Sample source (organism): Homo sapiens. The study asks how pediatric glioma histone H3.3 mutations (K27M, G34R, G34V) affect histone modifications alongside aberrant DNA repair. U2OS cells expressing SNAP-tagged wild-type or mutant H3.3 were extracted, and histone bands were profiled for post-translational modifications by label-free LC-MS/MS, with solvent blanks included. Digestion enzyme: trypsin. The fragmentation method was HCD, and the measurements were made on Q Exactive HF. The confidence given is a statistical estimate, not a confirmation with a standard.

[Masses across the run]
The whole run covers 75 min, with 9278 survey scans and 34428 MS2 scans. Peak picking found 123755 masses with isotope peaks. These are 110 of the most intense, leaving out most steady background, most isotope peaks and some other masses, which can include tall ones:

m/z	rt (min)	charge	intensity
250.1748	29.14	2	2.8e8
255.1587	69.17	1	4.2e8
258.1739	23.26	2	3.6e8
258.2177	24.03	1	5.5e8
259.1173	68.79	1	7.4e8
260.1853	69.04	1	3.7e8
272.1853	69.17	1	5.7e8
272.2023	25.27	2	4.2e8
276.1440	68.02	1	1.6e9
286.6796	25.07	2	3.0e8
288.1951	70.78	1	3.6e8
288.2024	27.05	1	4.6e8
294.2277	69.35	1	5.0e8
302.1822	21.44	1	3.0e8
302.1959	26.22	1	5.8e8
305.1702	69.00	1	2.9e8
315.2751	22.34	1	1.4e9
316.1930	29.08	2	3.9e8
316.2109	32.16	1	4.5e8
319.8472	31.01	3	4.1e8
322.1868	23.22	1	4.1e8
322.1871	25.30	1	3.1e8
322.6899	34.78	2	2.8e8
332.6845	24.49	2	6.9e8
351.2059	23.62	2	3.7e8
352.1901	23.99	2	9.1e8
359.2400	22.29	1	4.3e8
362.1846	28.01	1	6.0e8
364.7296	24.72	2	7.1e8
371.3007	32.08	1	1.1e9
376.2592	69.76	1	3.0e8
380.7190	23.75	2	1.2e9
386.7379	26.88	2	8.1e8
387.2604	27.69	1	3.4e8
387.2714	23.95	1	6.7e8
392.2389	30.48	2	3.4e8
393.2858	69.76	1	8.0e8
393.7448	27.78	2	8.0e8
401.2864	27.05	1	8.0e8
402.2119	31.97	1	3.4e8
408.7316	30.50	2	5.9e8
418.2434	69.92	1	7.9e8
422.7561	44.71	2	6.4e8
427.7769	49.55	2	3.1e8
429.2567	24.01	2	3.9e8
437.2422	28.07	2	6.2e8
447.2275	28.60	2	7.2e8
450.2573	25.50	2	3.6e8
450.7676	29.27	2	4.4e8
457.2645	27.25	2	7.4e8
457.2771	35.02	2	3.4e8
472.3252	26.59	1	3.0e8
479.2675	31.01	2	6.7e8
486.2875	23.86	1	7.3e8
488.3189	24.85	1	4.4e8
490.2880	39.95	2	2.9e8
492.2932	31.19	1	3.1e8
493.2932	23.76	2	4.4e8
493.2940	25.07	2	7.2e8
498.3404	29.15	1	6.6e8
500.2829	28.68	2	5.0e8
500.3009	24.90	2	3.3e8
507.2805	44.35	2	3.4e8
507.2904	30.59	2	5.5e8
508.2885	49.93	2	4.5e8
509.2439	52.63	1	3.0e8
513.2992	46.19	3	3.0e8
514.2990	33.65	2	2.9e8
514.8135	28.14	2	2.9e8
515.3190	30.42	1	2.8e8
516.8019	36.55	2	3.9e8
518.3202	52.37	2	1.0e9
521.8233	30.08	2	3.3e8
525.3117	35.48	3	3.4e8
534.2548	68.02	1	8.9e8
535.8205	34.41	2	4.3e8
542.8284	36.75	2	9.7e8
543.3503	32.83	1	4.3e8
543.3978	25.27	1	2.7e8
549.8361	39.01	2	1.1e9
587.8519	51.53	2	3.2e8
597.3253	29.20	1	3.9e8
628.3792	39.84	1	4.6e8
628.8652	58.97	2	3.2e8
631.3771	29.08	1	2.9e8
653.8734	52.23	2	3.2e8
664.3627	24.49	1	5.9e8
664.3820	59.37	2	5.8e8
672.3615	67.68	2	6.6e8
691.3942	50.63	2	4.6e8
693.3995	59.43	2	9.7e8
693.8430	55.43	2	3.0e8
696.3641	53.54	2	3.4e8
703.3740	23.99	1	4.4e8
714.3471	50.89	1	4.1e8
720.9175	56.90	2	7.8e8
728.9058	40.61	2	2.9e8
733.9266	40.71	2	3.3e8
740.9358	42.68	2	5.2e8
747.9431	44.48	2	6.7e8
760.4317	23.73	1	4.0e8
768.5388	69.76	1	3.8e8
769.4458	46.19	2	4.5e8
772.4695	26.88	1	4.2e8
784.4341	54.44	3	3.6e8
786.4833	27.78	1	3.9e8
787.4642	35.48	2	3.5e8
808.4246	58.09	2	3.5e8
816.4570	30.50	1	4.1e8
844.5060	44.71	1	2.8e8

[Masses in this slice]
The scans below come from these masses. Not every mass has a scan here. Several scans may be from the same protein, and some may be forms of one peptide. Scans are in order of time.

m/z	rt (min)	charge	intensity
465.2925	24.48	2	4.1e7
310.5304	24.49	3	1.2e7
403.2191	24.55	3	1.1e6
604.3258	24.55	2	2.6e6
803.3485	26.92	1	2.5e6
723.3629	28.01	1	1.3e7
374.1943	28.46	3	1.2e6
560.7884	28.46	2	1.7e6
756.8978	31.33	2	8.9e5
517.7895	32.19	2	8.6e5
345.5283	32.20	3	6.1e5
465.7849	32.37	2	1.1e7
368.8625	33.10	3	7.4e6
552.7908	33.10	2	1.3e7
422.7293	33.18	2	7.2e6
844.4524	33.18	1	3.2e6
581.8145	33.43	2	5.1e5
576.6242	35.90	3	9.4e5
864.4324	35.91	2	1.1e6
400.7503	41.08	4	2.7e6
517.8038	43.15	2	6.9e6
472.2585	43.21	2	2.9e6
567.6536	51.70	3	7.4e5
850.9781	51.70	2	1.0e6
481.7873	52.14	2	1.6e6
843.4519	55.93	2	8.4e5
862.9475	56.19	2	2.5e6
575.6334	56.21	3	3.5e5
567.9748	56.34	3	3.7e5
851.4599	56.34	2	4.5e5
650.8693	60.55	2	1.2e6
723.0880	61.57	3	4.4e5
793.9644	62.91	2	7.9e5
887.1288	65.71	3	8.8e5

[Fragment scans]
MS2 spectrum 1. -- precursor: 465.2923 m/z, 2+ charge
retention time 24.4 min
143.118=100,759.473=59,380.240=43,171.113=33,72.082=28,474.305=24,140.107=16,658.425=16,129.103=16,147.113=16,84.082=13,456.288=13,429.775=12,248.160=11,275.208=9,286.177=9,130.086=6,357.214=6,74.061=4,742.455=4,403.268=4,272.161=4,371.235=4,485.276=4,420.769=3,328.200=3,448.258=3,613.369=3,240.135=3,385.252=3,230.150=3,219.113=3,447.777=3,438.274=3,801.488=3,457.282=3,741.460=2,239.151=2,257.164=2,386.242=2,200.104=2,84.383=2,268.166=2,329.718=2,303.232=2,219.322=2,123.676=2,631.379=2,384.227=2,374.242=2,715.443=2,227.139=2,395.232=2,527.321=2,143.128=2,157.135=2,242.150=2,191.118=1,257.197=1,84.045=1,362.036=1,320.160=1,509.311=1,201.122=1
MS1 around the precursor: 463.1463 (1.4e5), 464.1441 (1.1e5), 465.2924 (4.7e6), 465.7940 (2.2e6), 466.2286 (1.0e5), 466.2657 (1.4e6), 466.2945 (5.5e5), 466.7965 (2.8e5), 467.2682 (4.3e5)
Peptide call: AVTK[+56.0262]AQKK, probability 0.90
Fragment ions: immonium V 72.082 | immonium T 74.061 | immonium Q-NH3 84.045 | immonium K-NH3 84.082 | y1-H2O 129.103 | y1-NH3 130.086 | a2 143.118 | y1 147.113 | b2 171.113 | internal AQ 200.104 | internal VT 201.122 | internal QK 257.164 | y2-H2O 257.197 | internal TK[+56.0262]-H2O 268.166 | b3 272.161 | y2 275.208 | internal TK[+56.0262] 286.177 | internal AQK 328.200 | y5²⁺ 329.718 | internal TK[+56.0262]A 357.214 | y6-H2O²⁺ 371.235 | y6²⁺ 380.240 | internal K[+56.0262]AQ 384.227 | y3-NH3 386.242 | y3 403.268 | y7-H2O²⁺ 420.769 | y7²⁺ 429.775 | b4-H2O 438.274 | b4 456.288 | y4-NH3 457.282 | y4 474.305 | internal TK[+56.0262]AQ 485.276 | b5-H2O 509.311 | b5 527.321 | y5 658.425 | y6-H2O 741.460 | y6-NH3 742.455 | y6 759.473

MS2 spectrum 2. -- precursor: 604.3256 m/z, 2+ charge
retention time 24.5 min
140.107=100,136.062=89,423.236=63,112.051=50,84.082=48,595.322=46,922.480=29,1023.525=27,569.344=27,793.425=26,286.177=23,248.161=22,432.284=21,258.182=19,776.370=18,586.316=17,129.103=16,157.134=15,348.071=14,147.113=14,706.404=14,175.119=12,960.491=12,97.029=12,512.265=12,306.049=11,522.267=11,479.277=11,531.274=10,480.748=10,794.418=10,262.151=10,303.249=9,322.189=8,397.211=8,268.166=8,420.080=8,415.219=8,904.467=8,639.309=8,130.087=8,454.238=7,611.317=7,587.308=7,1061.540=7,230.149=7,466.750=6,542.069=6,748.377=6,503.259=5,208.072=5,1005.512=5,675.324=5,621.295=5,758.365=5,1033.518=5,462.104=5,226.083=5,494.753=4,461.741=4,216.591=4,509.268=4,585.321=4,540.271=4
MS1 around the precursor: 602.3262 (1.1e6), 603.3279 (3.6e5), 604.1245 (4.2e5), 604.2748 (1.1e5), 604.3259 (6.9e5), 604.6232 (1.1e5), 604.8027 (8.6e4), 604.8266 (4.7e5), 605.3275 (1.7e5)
Peptide call: K[+56.0262]TESHHK[+56.0262]TK, probability 0.85; alternatively [+56.0262]-KTESHHK[+56.0262]TK, probability 0.05
The site of the modification is ambiguous.
Fragment ions for the leading candidate: immonium K-NH3 84.082 | y1-H2O 129.103 | y1-NH3 130.087 | y1 147.113 | a1 157.134 | y2-H2O 230.149 | y2 248.161 | a2 258.182 | b2-H2O 268.166 | b2 286.177 | internal HK[+56.0262] 322.189 | b3-H2O 397.211 | b3 415.219 | internal HK[+56.0262]T 423.236 | y3 432.284 | y7²⁺ 461.741 | b7²⁺ 480.748 | y8-H2O²⁺ 503.259 | y8²⁺ 512.265 | b8-H2O²⁺ 522.267 | b8²⁺ 531.274 | y4 569.344 | precursor-H2O²⁺ 595.322 | a5 611.317 | b5-H2O 621.295 | b5 639.309 | y5 706.404 | a6 748.377 | b6-H2O 758.365 | b6 776.370 | y6 793.425 | y7-H2O 904.467 | y7 922.480 | b7 960.491 | y8-H2O 1005.512 | y8 1023.525 | b8 1061.540

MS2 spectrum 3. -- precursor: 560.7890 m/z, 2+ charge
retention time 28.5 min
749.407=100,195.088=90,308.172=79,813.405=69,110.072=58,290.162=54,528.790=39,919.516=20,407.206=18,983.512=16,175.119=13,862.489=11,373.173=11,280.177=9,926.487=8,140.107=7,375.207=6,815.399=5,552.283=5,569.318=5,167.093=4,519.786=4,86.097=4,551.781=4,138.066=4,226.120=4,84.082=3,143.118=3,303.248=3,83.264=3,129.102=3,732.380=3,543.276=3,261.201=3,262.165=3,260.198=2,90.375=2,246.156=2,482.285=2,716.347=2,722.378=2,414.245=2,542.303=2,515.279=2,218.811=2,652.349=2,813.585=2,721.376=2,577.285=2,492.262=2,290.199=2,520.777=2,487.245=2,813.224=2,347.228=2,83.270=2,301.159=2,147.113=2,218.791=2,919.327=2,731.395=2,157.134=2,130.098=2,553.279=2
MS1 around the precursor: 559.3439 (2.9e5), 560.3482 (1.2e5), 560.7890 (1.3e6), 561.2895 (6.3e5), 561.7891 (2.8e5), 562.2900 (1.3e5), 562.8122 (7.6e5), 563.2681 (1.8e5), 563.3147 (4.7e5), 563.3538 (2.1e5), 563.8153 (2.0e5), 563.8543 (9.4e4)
Peptide call: HGIPM[+15.9949]SHVAR, probability 0.99
Fragment ions: immonium L/I 86.097 | immonium H 110.072 | a2 167.093 | y1 175.119 | b2 195.088 | y2 246.156 | a3 280.177 | b3-H2O 290.162 | b3 308.172 | y7-CH4SO²⁺ 375.207 | y7²⁺ 407.206 | y4 482.285 | y9²⁺ 492.262 | precursor-CH4SO²⁺ 528.790 | precursor-H2O²⁺ 551.781 | precursor-H2O²⁺ isotope 552.283 | y5 569.318 | y6 716.347 | y7-CH4SO 749.407 | y7 813.405 | y8-CH4SO 862.489 | y9-CH4SO 919.516 | y8 926.487 | y9 983.512

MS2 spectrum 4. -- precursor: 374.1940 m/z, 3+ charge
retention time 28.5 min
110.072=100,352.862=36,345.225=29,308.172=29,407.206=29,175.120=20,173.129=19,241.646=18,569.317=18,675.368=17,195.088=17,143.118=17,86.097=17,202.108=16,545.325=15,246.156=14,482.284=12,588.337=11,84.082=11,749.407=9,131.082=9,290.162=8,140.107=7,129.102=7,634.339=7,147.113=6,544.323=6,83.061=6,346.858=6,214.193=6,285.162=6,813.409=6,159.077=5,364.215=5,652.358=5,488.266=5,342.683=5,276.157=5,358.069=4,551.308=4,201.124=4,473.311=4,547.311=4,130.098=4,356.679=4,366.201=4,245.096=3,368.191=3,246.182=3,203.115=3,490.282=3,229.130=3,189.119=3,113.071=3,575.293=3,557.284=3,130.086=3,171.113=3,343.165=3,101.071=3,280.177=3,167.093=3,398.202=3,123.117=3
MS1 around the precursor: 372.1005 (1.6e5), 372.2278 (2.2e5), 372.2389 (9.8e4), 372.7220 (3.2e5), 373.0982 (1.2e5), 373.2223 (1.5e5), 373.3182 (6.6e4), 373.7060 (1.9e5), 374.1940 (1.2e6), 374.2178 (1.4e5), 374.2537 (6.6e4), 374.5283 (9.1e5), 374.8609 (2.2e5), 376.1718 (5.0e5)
The same neutral mass as scan 3, at another charge and at about the same time. The peaks in common include that scan's b2, b3, y1, y2, y4, y5, y7 and y7²⁺.
Peptide call: HGIPM[+15.9949]SHVAR, probability 0.99
Fragment ions: immonium L/I 86.097 | immonium H 110.072 | internal GI-CO 143.118 | a2 167.093 | internal GI 171.113 | y1 175.120 | b2 195.088 | b4²⁺ 203.115 | y2-NH3 229.130 | y4²⁺ 241.646 | internal PM[+15.9949] 245.096 | y2 246.156 | y5-H2O²⁺ 276.157 | a3 280.177 | y5²⁺ 285.162 | b3-H2O 290.162 | b3 308.172 | y3 345.225 | precursor-CH4SO³⁺ 352.862 | precursor-H2O³⁺ 368.191 | y7-H2O²⁺ 398.202 | y7²⁺ 407.206 | y4 482.284 | b5-CH4SO 488.266 | y5-H2O 551.308 | y5 569.317 | b6-CH4SO 575.293 | y6-CH4SO 652.358 | y7-CH4SO 749.407 | y7 813.409

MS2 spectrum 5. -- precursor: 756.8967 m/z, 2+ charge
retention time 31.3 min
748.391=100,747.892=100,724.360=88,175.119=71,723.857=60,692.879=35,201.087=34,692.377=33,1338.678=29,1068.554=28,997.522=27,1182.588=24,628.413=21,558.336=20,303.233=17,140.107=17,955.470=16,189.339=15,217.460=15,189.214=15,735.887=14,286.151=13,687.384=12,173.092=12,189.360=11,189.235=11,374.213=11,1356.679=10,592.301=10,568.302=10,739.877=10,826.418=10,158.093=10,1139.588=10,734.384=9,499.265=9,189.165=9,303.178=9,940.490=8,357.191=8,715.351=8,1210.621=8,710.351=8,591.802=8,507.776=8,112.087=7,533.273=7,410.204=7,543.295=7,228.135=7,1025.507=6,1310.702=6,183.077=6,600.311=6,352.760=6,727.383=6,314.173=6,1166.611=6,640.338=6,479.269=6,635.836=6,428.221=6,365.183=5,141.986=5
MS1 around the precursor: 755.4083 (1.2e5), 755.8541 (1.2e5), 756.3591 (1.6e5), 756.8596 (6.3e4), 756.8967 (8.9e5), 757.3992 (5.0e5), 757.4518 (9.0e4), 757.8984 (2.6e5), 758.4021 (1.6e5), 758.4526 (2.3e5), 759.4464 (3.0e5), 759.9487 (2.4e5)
Peptide call: EALNAGNREK[+56.0262]AQR, probability 0.90
Fragment ions: immonium R-NH3 112.087 | y1-NH3 158.093 | a2 173.092 | y1 175.119 | b2-H2O 183.077 | b2 201.087 | internal LN 228.135 | y2-NH3 286.151 | y2 303.178 | b3 314.173 | y3-NH3 357.191 | y3 374.213 | b4-H2O 410.204 | b4 428.221 | y7²⁺ 479.269 | y8-NH3²⁺ 499.265 | y8²⁺ 507.776 | y9²⁺ 543.295 | y4 558.336 | y10-NH3²⁺ 591.802 | y10-NH3²⁺ isotope 592.301 | y10²⁺ 600.311 | y5 687.384 | y12²⁺ 692.377 | y12²⁺ isotope 692.879 | precursor-H2O²⁺ 747.892 | precursor-NH3²⁺ 748.391 | b8 826.418 | y7-NH3 940.490 | b9 955.470 | y8-NH3 997.522 | y9-NH3 1068.554 | b10 1139.588 | y10-NH3 1182.588 | b11 1210.621 | b12 1338.678

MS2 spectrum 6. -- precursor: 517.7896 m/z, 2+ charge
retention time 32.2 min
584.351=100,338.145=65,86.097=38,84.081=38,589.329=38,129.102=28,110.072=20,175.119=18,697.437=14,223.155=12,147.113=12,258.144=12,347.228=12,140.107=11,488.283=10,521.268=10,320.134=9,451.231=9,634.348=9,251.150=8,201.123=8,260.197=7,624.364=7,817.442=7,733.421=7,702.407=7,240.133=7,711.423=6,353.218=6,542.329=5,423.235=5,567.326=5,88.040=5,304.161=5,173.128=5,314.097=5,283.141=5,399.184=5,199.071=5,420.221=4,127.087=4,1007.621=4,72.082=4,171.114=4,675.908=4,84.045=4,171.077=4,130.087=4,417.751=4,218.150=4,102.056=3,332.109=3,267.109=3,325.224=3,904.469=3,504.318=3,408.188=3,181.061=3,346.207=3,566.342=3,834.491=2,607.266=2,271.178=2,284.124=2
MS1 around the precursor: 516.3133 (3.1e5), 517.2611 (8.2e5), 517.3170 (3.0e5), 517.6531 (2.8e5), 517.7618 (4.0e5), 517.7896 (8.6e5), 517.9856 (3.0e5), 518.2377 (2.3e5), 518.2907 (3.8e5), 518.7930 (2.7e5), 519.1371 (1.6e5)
Peptide call: AEHIPAGK[+56.0262]R, probability 0.90
Fragment ions: immonium E-H2O 84.045 | immonium L/I 86.097 | immonium E 102.056 | immonium H 110.072 | y1 175.119 | internal HI-CO 223.155 | internal HI 251.150 | internal EH 267.109 | b3-H2O 320.134 | b3 338.145 | y7²⁺ 417.751 | a4 423.235 | b4 451.231 | y5-NH3 567.326 | y5 584.351 | y6 697.437 | y7 834.491

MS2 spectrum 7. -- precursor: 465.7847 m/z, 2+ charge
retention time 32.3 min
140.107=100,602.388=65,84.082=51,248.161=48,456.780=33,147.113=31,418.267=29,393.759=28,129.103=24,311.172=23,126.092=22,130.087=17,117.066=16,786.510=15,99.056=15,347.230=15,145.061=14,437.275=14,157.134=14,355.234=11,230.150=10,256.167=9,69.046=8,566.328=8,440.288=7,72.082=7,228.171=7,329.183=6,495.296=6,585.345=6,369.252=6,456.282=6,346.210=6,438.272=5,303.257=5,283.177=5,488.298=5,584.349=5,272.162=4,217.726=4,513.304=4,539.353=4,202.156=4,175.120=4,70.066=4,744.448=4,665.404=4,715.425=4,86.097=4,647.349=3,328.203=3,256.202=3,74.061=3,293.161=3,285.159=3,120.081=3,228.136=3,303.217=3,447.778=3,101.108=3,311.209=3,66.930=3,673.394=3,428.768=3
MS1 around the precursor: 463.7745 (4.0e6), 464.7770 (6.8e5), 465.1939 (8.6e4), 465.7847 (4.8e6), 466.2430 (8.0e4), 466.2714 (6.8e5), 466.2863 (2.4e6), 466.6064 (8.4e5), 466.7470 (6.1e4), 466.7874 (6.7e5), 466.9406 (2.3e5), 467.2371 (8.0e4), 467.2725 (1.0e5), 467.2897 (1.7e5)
Peptide call: GSK[+56.0262]K[+56.0262]AVTK, probability 0.90
Fragment ions: immonium V 72.082 | immonium T 74.061 | immonium K-NH3 84.082 | immonium K 101.108 | a2 117.066 | y1-H2O 129.103 | y1-NH3 130.087 | b2 145.061 | y1 147.113 | internal K[+56.0262]A-CO 228.171 | y2-H2O 230.150 | y2 248.161 | internal K[+56.0262]A 256.167 | internal SK[+56.0262] 272.162 | b3-H2O 311.172 | b3 329.183 | y3 347.230 | internal K[+56.0262]AV 355.234 | internal K[+56.0262]K[+56.0262] 369.252 | y6²⁺ 393.759 | y4 418.267 | y7²⁺ 437.275 | internal SK[+56.0262]K[+56.0262]-H2O 438.272 | internal K[+56.0262]K[+56.0262]A 440.288 | internal SK[+56.0262]K[+56.0262] 456.282 | precursor-H2O²⁺ 456.780 | b4-H2O 495.296 | b4 513.304 | internal K[+56.0262]K[+56.0262]AV 539.353 | b5-H2O 566.328 | y5 602.388 | b6-H2O 665.404 | y6 786.510

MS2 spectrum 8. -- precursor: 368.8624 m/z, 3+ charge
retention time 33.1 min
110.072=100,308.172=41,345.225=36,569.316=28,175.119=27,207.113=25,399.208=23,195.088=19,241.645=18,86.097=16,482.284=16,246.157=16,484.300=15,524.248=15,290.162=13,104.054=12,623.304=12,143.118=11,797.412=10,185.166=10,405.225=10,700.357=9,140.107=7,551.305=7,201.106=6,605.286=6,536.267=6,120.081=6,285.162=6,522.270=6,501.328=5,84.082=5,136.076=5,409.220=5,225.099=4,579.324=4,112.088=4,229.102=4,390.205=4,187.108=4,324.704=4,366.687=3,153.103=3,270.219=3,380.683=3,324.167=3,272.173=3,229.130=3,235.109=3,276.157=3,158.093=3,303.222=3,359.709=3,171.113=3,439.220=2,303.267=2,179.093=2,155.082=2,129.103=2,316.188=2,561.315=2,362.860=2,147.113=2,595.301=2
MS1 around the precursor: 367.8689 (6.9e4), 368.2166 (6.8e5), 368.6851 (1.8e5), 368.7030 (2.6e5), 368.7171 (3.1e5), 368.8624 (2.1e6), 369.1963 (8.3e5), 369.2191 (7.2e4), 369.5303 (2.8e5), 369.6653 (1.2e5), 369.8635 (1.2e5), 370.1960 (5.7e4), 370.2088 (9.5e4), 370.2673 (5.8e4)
Relative to scan 4, the neutral mass is about 15.99 Da lighter. The peaks in common include that scan's b3, y1, y2, y3, y4, y4²⁺, y5 and y5²⁺. Moved by the same mass, divided by the ion's charge: scan 4's y7 to 797.412, y7²⁺ to 399.208.
Peptide call: HGIPMSHVAR, probability 0.99
Fragment ions: immonium L/I 86.097 | immonium M 104.054 | immonium H 110.072 | immonium R-NH3 112.088 | internal GI-CO 143.118 | y1-NH3 158.093 | internal GI 171.113 | y1 175.119 | b2 195.088 | internal PM-CO 201.106 | internal SH 225.099 | internal PM 229.102 | y2-NH3 229.130 | y4²⁺ 241.645 | y2 246.157 | y5-H2O²⁺ 276.157 | y5²⁺ 285.162 | b3-H2O 290.162 | b3 308.172 | internal SHV 324.167 | y3 345.225 | precursor-H2O³⁺ 362.860 | b7²⁺ 380.683 | y7-H2O²⁺ 390.205 | y7²⁺ 399.208 | b4 405.225 | y4 482.284 | b5 536.267 | y5-H2O 551.305 | y5 569.316 | a6 595.301 | b6-H2O 605.286 | b6 623.304 | y6 700.357 | y7 797.412

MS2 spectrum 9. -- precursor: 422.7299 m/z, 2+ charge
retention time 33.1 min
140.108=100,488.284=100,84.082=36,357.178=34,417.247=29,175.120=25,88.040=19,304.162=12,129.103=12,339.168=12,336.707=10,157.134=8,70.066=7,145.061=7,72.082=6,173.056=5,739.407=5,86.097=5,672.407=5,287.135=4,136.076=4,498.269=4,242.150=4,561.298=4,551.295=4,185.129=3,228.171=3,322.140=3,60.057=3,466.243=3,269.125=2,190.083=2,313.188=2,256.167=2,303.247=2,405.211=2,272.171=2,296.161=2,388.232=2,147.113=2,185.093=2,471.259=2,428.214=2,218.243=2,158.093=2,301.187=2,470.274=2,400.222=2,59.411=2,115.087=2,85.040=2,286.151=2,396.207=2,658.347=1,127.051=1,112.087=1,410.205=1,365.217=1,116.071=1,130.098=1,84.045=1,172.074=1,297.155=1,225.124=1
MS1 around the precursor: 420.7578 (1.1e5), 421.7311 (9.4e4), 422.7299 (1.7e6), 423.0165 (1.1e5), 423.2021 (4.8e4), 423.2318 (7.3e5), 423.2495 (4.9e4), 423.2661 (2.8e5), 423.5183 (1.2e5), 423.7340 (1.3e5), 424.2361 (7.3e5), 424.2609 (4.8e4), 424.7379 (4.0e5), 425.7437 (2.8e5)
Peptide call: DGK[+56.0262]ALER, probability 0.90
Fragment ions: immonium E-H2O 84.045 | immonium L/I 86.097 | a1 88.040 | immonium R-NH3 112.087 | a2 145.061 | internal AL-CO 157.134 | y1-NH3 158.093 | b2 173.056 | y1 175.120 | internal AL 185.129 | internal K[+56.0262]A-CO 228.171 | internal GK[+56.0262] 242.150 | internal K[+56.0262]A 256.167 | y2-H2O 286.151 | y2-NH3 287.135 | y2 304.162 | internal GK[+56.0262]A 313.188 | y5²⁺ 336.707 | b3-H2O 339.168 | b3 357.178 | y6²⁺ 365.217 | y3-NH3 400.222 | b4-H2O 410.205 | y3 417.247 | b4 428.214 | y4-H2O 470.274 | y4-NH3 471.259 | y4 488.284 | y5 672.407

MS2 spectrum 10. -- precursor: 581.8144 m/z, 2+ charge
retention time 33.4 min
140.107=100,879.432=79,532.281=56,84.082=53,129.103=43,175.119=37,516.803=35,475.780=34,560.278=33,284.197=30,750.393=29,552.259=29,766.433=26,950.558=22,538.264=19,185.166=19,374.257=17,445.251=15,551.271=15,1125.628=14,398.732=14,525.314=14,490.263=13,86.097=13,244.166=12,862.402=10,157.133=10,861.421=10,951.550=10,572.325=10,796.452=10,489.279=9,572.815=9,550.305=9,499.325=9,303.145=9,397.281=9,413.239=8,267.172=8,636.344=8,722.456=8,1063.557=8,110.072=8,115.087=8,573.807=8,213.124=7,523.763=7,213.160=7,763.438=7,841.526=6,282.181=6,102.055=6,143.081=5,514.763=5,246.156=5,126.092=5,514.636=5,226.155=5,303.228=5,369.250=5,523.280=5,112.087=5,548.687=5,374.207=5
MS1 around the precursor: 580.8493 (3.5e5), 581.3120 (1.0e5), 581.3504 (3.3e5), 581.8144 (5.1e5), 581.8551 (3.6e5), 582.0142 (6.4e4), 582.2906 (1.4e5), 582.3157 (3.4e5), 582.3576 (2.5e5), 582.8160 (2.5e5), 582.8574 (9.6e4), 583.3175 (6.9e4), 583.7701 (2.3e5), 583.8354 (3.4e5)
Peptide call: VK[+56.0262]ENFDKAR, probability 0.90
Fragment ions: immonium K-NH3 84.082 | immonium E 102.055 | immonium R-NH3 112.087 | y1 175.119 | y2 246.156 | b2-NH3 267.172 | b2 284.197 | b3 413.239 | y4 489.279 | y8-H2O²⁺ 523.280 | y8-NH3²⁺ 523.763 | y8²⁺ 532.281 | precursor-H2O²⁺ 572.815 | y5 636.344 | y6 750.393 | y7-H2O 861.421 | y7-NH3 862.402 | y7 879.432 | y8 1063.557

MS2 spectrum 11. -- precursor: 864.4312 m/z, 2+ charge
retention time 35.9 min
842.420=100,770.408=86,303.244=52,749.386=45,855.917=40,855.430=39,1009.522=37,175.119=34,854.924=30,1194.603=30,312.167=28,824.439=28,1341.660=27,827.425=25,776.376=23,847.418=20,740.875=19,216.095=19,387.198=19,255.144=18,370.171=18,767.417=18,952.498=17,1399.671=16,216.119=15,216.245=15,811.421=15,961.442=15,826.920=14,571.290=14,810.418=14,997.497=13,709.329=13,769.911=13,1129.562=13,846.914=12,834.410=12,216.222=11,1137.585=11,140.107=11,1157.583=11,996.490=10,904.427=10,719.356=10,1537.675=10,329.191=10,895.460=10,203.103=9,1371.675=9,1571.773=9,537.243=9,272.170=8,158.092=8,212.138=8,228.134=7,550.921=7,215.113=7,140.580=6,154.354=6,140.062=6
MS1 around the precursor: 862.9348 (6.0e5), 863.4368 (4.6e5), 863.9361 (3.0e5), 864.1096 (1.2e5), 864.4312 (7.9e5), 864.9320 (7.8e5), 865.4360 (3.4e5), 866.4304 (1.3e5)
Peptide call: TERFGQGGAGPVGGQGPR, probability 0.99
Fragment ions: y1-NH3 158.092 | y1 175.119 | a2 203.103 | y2-NH3 255.144 | y2 272.170 | y3-NH3 312.167 | y3 329.191 | b3-NH3 370.171 | b3 387.198 | y6 571.290 | b6 719.356 | y16-NH3²⁺ 740.875 | y16²⁺ 749.386 | y8 767.417 | b7 776.376 | y9 824.439 | precursor-H2O²⁺ 855.430 | precursor-NH3²⁺ 855.917 | y10 895.460 | b9 904.427 | y11 952.498 | b10 961.442 | y12 1009.522 | y13 1137.585 | b12 1157.583 | y14 1194.603 | y15 1341.660 | a15 1371.675 | b15 1399.671

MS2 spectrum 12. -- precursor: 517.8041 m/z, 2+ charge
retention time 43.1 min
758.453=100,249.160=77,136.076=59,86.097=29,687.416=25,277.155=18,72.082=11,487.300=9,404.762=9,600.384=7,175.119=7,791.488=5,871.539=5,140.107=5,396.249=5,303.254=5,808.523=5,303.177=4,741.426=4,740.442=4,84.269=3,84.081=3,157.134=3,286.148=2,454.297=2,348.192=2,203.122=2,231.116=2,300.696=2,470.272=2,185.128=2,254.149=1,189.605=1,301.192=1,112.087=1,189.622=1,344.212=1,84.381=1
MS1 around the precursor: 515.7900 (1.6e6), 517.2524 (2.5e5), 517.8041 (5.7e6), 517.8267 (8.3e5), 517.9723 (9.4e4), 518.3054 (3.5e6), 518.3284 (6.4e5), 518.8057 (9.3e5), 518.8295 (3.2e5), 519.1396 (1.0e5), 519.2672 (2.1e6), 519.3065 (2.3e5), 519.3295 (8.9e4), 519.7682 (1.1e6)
Peptide call: YIASLK[+56.0262]QR, probability 0.90
Fragment ions: immonium L/I 86.097 | immonium R-NH3 112.087 | immonium Y 136.076 | internal IA-CO 157.134 | y1 175.119 | internal IA 185.128 | a2 249.160 | b2 277.155 | y2-NH3 286.148 | y4²⁺ 300.696 | y2 303.177 | y5²⁺ 344.212 | b3 348.192 | y3-NH3 470.272 | y3 487.300 | y4 600.384 | y5 687.416 | y6-H2O 740.442 | y6-NH3 741.426 | y6 758.453 | y7 871.539

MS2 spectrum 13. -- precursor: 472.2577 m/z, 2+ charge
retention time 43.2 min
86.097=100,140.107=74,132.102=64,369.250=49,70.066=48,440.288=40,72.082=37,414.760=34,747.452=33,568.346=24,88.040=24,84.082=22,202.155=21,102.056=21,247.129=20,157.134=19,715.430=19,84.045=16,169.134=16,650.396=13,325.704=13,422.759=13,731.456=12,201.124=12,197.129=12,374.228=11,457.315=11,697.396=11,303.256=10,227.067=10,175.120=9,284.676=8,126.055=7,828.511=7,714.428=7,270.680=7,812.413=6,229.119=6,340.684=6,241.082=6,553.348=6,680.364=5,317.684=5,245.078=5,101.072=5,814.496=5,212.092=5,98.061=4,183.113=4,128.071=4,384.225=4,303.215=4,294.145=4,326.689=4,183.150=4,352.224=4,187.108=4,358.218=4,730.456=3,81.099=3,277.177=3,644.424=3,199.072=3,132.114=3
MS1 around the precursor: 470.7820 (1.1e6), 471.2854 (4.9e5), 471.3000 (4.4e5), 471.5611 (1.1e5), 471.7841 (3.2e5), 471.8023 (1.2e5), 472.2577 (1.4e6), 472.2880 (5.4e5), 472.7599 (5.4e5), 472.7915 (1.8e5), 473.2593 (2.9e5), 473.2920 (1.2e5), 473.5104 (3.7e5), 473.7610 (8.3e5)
Peptide call: K[+56.0262]K[+56.0262]AQEDL, probability 0.80; alternatively [+56.0262]-KK[+56.0262]AQEDL, probability 0.10
The site of the modification is ambiguous.
Fragment ions for the leading candidate: immonium E-H2O 84.045 | immonium L/I 86.097 | immonium D 88.040 | immonium Q 101.072 | immonium E 102.056 | y1 132.102 | a1 157.134 | y2-H2O 229.119 | y2 247.129 | b4²⁺ 284.676 | b5-NH3²⁺ 340.684 | b2-NH3 352.224 | b2 369.250 | internal K[+56.0262]AQ 384.225 | b3 440.288 | b4 568.346 | b5-NH3 680.364 | b6 812.413

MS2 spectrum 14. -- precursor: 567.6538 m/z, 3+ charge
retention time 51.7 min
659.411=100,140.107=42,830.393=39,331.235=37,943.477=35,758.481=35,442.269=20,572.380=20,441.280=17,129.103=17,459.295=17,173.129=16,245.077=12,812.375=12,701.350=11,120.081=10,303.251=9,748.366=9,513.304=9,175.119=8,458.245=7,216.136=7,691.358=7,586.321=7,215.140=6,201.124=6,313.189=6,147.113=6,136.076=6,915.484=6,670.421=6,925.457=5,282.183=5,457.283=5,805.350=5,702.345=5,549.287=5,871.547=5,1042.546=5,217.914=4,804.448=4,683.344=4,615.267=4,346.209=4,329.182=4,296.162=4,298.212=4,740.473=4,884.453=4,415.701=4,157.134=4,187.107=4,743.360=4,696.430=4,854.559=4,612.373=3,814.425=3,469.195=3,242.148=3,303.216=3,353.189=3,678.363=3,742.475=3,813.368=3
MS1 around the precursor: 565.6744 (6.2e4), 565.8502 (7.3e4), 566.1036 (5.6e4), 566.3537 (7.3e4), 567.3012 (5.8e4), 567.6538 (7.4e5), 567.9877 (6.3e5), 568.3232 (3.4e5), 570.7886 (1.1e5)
Peptide call: SKQLEDELVSLQK[+56.0262]K, probability 0.90
Fragment ions: y1-H2O 129.103 | y1 147.113 | internal SL-CO 173.129 | internal VS 187.107 | internal SL 201.124 | b2 216.136 | internal ED 245.077 | internal QK[+56.0262] 313.189 | internal SLQ 329.182 | y2 331.235 | b7²⁺ 415.701 | y3-H2O 441.280 | y3-NH3 442.269 | b4 457.283 | y3 459.295 | internal SLQK[+56.0262] 513.304 | y4 572.380 | b5 586.321 | y5 659.411 | b6-H2O 683.344 | b6 701.350 | y6-H2O 740.473 | y6 758.481 | b7-H2O 812.375 | b7-NH3 813.368 | b7 830.393 | a8 915.484 | b8 943.477 | b9 1042.546

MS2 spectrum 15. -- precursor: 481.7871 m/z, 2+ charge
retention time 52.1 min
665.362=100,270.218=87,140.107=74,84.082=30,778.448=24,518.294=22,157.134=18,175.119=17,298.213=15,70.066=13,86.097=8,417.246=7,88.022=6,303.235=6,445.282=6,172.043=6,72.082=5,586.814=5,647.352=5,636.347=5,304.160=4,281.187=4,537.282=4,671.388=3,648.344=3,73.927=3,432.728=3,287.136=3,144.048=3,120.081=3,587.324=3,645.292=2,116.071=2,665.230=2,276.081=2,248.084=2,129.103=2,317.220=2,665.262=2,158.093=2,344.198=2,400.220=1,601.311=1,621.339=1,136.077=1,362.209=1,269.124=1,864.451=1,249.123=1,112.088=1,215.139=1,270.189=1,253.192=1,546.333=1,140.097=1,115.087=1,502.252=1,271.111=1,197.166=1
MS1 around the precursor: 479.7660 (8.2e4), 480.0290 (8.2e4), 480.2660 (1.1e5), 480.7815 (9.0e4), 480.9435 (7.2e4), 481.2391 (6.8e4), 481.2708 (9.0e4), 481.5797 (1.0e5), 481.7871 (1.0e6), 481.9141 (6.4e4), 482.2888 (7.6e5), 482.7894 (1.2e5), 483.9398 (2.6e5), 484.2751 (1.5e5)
Peptide call: K[+56.0262]LFTIER, probability 0.90
Fragment ions: immonium L/I 86.097 | immonium R-NH3 112.088 | immonium F 120.081 | a1 157.134 | y1-NH3 158.093 | y1 175.119 | internal TI 215.139 | internal FT 249.123 | a2 270.218 | b2-NH3 281.187 | y2-NH3 287.136 | b2 298.213 | y2 304.160 | internal LFT-H2O 344.198 | internal LFT 362.209 | y3-NH3 400.220 | y3 417.246 | b3 445.282 | y4 518.294 | b4 546.333 | y5-H2O 647.352 | y5 665.362 | y6 778.448

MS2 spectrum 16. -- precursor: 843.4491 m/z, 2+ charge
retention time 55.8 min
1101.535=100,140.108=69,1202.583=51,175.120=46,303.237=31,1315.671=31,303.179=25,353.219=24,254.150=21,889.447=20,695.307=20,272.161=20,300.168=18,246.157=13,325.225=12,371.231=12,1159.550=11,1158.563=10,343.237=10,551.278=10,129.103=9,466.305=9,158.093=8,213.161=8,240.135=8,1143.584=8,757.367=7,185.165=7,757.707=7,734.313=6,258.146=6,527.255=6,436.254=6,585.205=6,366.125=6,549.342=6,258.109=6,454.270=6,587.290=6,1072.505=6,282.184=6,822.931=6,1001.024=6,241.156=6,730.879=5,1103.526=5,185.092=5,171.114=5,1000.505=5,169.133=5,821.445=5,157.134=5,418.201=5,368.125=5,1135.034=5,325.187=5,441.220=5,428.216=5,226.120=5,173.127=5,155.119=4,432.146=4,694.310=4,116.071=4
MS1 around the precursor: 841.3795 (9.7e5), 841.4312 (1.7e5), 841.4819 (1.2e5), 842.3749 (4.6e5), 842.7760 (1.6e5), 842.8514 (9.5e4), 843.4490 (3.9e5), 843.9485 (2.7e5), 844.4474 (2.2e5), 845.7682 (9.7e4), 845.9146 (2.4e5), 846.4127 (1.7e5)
Peptide call: LGTVITPDTWK[+56.0262]DGAR, probability 0.85; alternatively none of these, probability 0.15
Fragment ions: y1-NH3 158.093 | b2 171.114 | y1 175.120 | internal VI-CO 185.165 | internal VI 213.161 | internal GTV-H2O 240.135 | y2 246.157 | b3-H2O 254.150 | internal GTV 258.146 | b3 272.161 | y3 303.179 | a4 343.237 | b4-H2O 353.219 | b4 371.231 | y4 418.201 | internal K[+56.0262]DGA 428.216 | b5-H2O 466.305 | y9²⁺ 551.278 | y7 889.447 | y9 1101.535 | y10 1202.583 | y11 1315.671

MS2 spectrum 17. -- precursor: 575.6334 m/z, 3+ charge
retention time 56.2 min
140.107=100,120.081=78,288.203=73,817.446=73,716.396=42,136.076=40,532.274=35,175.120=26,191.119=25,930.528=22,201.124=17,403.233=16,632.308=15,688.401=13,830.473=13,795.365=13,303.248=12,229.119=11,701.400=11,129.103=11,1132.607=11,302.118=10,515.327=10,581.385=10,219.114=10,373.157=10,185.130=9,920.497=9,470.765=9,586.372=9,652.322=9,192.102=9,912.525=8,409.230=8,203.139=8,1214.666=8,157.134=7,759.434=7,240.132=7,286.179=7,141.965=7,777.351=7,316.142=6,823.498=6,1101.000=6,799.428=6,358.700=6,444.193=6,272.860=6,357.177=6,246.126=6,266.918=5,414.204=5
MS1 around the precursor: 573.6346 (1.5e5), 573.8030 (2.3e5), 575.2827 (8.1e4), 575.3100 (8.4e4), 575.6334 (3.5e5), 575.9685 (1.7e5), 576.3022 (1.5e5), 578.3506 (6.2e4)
Peptide call: FAGDK[+56.0262]GYLTK[+56.0262]EDLR, probability 0.90
Fragment ions: immonium F 120.081 | immonium Y 136.076 | y1 175.120 | a2 191.119 | internal DL-CO 201.124 | b2 219.114 | internal DL 229.119 | internal TK[+56.0262] 286.179 | y2 288.203 | internal GDK[+56.0262] 357.177 | y5²⁺ 358.700 | b4-H2O 373.157 | y3 403.233 | y6²⁺ 409.230 | y4 532.274 | b6 632.308 | y5 716.396 | b7-H2O 777.351 | b7 795.365 | y6-H2O 799.428 | y6 817.446 | y7-H2O 912.525 | y7 930.528 | y9-H2O 1132.607

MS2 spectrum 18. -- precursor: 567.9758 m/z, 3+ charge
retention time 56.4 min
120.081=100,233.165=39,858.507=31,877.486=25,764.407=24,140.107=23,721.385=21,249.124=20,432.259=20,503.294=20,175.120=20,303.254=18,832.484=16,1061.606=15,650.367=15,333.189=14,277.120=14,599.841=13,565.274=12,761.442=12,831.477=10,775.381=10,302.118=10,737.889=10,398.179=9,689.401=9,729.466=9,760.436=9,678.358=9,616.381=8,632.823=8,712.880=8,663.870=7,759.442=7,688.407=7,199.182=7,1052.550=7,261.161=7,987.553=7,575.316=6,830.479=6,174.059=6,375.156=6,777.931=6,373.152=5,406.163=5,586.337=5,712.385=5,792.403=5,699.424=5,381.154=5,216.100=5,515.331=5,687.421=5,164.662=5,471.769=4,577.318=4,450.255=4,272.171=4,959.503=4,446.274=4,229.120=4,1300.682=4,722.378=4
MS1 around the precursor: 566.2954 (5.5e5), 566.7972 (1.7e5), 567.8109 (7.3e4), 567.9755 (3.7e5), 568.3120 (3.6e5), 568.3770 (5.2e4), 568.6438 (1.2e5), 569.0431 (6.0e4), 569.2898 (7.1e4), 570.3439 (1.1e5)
Peptide call: FLDAGHK[+56.0262]LNFAVASR, probability 0.90
Fragment ions: immonium F 120.081 | y1 175.120 | internal LD 229.120 | a2 233.165 | b2 261.161 | y3 333.189 | internal DAGH 381.154 | y4 432.259 | y5 503.294 | y10²⁺ 599.841 | y6 650.367 | y12²⁺ 663.870 | b13-NH3²⁺ 712.385 | y13-NH3²⁺ 712.880 | y13²⁺ 721.385 | y7 764.407 | y14²⁺ 777.931 | y8 877.486 | b9 1052.550 | y9 1061.606

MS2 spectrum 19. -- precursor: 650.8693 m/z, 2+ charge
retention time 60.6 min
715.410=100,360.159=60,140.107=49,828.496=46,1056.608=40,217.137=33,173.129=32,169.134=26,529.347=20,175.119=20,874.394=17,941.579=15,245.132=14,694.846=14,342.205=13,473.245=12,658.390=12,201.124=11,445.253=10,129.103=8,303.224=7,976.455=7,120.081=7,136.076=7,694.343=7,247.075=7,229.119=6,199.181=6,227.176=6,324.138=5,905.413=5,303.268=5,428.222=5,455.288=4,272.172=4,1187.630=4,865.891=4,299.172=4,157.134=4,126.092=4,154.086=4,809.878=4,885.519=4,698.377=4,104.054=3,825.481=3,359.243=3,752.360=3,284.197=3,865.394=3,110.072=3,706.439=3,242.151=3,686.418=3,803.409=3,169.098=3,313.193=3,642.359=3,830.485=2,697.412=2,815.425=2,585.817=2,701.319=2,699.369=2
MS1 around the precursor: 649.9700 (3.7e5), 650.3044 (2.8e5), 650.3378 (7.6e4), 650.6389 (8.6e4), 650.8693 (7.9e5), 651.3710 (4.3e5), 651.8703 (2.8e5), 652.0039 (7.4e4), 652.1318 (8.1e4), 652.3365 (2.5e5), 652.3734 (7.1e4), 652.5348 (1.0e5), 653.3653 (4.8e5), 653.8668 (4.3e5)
Peptide call: LMDLLGEGLK[+56.0262]R, probability 0.90
Fragment ions: immonium M 104.054 | y1 175.119 | internal LL-CO 199.181 | internal DL-CO 201.124 | a2 217.137 | internal LL 227.176 | internal DL 229.119 | b2 245.132 | internal MD 247.075 | internal LLG 284.197 | internal DLL 342.205 | y2 359.243 | b3 360.159 | b4 473.245 | y4 529.347 | y10-NH3²⁺ 585.817 | precursor-NH3²⁺ 642.359 | y5 658.390 | y6 715.410 | y7 828.496 | y8 941.579 | y9 1056.608

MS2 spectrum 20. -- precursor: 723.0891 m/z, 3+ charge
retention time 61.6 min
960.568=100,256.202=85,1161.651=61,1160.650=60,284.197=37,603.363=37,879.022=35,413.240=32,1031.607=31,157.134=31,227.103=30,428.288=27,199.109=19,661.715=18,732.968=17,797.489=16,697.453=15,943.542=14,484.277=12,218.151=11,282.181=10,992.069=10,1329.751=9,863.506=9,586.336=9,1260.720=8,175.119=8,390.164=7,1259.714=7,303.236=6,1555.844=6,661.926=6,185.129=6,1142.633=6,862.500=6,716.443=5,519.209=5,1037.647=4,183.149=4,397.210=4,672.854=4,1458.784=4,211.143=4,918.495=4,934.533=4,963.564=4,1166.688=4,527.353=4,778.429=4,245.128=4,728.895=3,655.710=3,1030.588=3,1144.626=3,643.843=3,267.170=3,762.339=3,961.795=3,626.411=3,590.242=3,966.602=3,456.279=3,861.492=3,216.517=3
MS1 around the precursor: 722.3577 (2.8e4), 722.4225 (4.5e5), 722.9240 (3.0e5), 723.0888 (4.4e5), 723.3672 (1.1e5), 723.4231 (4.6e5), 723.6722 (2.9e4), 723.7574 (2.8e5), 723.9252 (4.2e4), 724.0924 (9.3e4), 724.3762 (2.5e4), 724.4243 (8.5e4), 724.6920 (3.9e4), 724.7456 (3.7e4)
Peptide call: LAPEYEAAATRLK[+56.0262]GIVPLAK, probability 0.85; alternatively none of these, probability 0.15
Fragment ions: a2 157.134 | b2 185.129 | y2 218.151 | b3 282.181 | internal PEY 390.164 | y4 428.288 | internal PEYE 519.209 | y5 527.353 | internal PEYEA 590.242 | y11²⁺ 626.411 | b12²⁺ 643.843 | y18³⁺ 661.715 | y12²⁺ 661.926 | y14²⁺ 732.968 | y15²⁺ 797.489 | b16-H2O²⁺ 861.492 | y16²⁺ 879.022 | y17-H2O²⁺ 934.533 | y17²⁺ 943.542 | y18²⁺ 992.069

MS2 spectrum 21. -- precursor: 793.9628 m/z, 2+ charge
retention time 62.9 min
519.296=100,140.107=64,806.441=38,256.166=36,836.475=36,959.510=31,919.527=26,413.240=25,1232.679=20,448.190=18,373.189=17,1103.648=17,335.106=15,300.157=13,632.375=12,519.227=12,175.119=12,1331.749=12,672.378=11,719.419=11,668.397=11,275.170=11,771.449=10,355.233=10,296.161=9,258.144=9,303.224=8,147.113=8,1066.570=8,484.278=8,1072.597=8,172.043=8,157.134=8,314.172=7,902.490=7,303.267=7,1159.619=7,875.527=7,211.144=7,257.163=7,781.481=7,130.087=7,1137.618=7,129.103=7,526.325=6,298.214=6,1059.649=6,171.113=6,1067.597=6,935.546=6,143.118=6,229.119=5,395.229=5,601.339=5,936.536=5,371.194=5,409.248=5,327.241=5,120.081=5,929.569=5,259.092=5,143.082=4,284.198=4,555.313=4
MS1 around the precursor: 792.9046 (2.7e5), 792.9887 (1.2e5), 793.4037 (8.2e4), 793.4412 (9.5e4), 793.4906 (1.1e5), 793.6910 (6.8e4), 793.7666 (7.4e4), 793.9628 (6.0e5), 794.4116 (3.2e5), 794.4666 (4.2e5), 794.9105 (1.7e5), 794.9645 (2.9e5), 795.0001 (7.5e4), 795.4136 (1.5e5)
Peptide call: AAIVEK[+56.0262]LSSLPFQK, probability 0.90
Fragment ions: immonium F 120.081 | y1-H2O 129.103 | y1-NH3 130.087 | b2 143.082 | y1 147.113 | internal LP 211.144 | internal VE 229.119 | b3 256.166 | y2-H2O 257.163 | y2-NH3 258.144 | y2 275.170 | internal AIV 284.198 | internal EK[+56.0262]-H2O 296.161 | internal K[+56.0262]L 298.214 | internal EK[+56.0262] 314.172 | a4 327.241 | b4 355.233 | internal PFQ 373.189 | internal VEK[+56.0262]-H2O 395.229 | internal VEK[+56.0262] 413.240 | b5 484.278 | y4 519.296 | internal IVEK[+56.0262] 526.325 | y5 632.375 | b6 668.397 | y6 719.419 | b7 781.481 | y7 806.441 | y8-NH3 902.490 | y8 919.527 | y9 1103.648 | y10 1232.679 | y11 1331.749

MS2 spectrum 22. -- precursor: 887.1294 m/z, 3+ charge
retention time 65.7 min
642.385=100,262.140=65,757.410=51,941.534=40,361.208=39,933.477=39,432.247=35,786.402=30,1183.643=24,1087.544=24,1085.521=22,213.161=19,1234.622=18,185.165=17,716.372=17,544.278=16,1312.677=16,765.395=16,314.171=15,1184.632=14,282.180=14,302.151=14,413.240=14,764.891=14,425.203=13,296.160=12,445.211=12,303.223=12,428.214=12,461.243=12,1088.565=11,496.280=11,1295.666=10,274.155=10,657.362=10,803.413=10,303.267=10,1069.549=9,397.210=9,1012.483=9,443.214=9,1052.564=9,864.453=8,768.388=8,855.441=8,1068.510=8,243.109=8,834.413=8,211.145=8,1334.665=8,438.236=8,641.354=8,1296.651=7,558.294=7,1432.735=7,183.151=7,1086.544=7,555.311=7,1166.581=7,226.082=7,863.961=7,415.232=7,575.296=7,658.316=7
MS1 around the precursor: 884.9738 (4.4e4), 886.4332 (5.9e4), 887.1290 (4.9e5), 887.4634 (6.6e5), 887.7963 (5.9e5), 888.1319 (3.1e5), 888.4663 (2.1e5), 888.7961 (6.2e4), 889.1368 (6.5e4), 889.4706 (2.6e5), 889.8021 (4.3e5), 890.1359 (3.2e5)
Peptide call: VLMEK[+56.0262]EFPGFLENQK[+56.0262]DPLAVDK, probability 0.85; alternatively none of these, probability 0.15
Fragment ions: internal PL-CO 183.151 | a2 185.165 | internal PL 211.145 | b2 213.161 | internal NQ 243.109 | y2 262.140 | internal PLA 282.180 | internal EK[+56.0262]-H2O 296.160 | internal FPG 302.151 | internal EK[+56.0262] 314.171 | y3 361.208 | internal K[+56.0262]DP 397.210 | internal PGFL 415.232 | internal EK[+56.0262]E-H2O 425.203 | internal QK[+56.0262]D 428.214 | y4 432.247 | internal EK[+56.0262]E 443.214 | internal MEK[+56.0262] 445.211 | internal K[+56.0262]EF 461.243 | internal PLAVD 496.280 | b9²⁺ 544.278 | internal LMEK[+56.0262] 558.294 | y6 642.385 | b5 657.362 | internal PGFLEN 658.316 | y7 757.410 | b6-H2O 768.388 | b6 786.402 | y15-NH3²⁺ 855.441 | y15²⁺ 863.961 | b7 933.477 | y8 941.534 | y9-NH3 1052.564 | b9-H2O 1069.549 | b9 1087.544 | y10 1183.643 | b10 1234.622 | y11-NH3 1295.666 | y11 1312.677

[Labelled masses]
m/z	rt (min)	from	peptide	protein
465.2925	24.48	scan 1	AVTK[+56.0262]AQKK	H2BC5 (or a close relative)
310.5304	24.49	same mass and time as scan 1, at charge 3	AVTK[+56.0262]AQKK	H2BC5 (or a close relative)
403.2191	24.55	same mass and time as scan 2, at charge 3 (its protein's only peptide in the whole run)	K[+56.0262]TESHHK[+56.0262]TK (site uncertain)	H2AC14 (rests on one peptide)
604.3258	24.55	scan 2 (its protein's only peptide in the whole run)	K[+56.0262]TESHHK[+56.0262]TK (site uncertain)	H2AC14 (rests on one peptide)
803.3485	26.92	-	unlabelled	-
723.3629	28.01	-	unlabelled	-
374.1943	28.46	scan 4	HGIPM[+15.9949]SHVAR	ACP1
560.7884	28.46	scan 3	HGIPM[+15.9949]SHVAR	ACP1
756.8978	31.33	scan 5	EALNAGNREK[+56.0262]AQR	DNAJB14
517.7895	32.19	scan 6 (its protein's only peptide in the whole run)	AEHIPAGK[+56.0262]R	PDLIM5 (rests on one peptide)
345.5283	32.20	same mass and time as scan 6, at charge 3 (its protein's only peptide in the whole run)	AEHIPAGK[+56.0262]R	PDLIM5 (rests on one peptide)
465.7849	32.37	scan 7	GSK[+56.0262]K[+56.0262]AVTK	H2BC5 (or a close relative)
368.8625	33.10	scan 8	HGIPMSHVAR	ACP1
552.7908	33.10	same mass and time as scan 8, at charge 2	HGIPMSHVAR	ACP1
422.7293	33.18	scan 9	DGK[+56.0262]ALER	PDIA3
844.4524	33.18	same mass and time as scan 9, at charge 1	DGK[+56.0262]ALER	PDIA3
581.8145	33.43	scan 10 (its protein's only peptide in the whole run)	VK[+56.0262]ENFDKAR	RBP4 (rests on one peptide)
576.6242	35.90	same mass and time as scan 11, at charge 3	TERFGQGGAGPVGGQGPR	SFPQ
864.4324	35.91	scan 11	TERFGQGGAGPVGGQGPR	SFPQ
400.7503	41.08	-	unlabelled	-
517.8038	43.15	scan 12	YIASLK[+56.0262]QR	PSMA7
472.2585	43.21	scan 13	K[+56.0262]K[+56.0262]AQEDL (site uncertain)	PDIA3
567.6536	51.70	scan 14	SKQLEDELVSLQK[+56.0262]K	TPM1
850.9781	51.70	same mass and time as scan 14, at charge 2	SKQLEDELVSLQK[+56.0262]K	TPM1
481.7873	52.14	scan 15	K[+56.0262]LFTIER	ELP4
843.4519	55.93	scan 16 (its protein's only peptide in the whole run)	LGTVITPDTWK[+56.0262]DGAR	CRIPT (rests on one peptide)
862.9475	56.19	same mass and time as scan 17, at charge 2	FAGDK[+56.0262]GYLTK[+56.0262]EDLR	S100A10
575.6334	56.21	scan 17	FAGDK[+56.0262]GYLTK[+56.0262]EDLR	S100A10
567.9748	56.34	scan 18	FLDAGHK[+56.0262]LNFAVASR	PDIA3
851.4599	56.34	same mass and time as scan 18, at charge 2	FLDAGHK[+56.0262]LNFAVASR	PDIA3
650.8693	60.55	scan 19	LMDLLGEGLK[+56.0262]R	RARS1
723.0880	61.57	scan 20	LAPEYEAAATRLK[+56.0262]GIVPLAK	PDIA3
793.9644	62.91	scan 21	AAIVEK[+56.0262]LSSLPFQK	NUTF2
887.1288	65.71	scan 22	VLMEK[+56.0262]EFPGFLENQK[+56.0262]DPLAVDK	S100A10

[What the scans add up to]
- Scans 1 and 7: 2 peptides of Histone H2B type 1-D (H2BC5, P58876). These scans cover residues 14-25 of its 126 residues. Each could also come from a close relative.
- Scans 9, 13, 18 and 20: 4 peptides of Protein disulfide-isomerase A3 (PDIA3, P30101). These scans cover residues 63-82, 290-304, 345-351 and 499-505 of its 505 residues.
- Scans 17 and 22: 2 peptides of Protein S100-A10 (S100A10, P60903). These scans cover residues 19-54 of its 97 residues.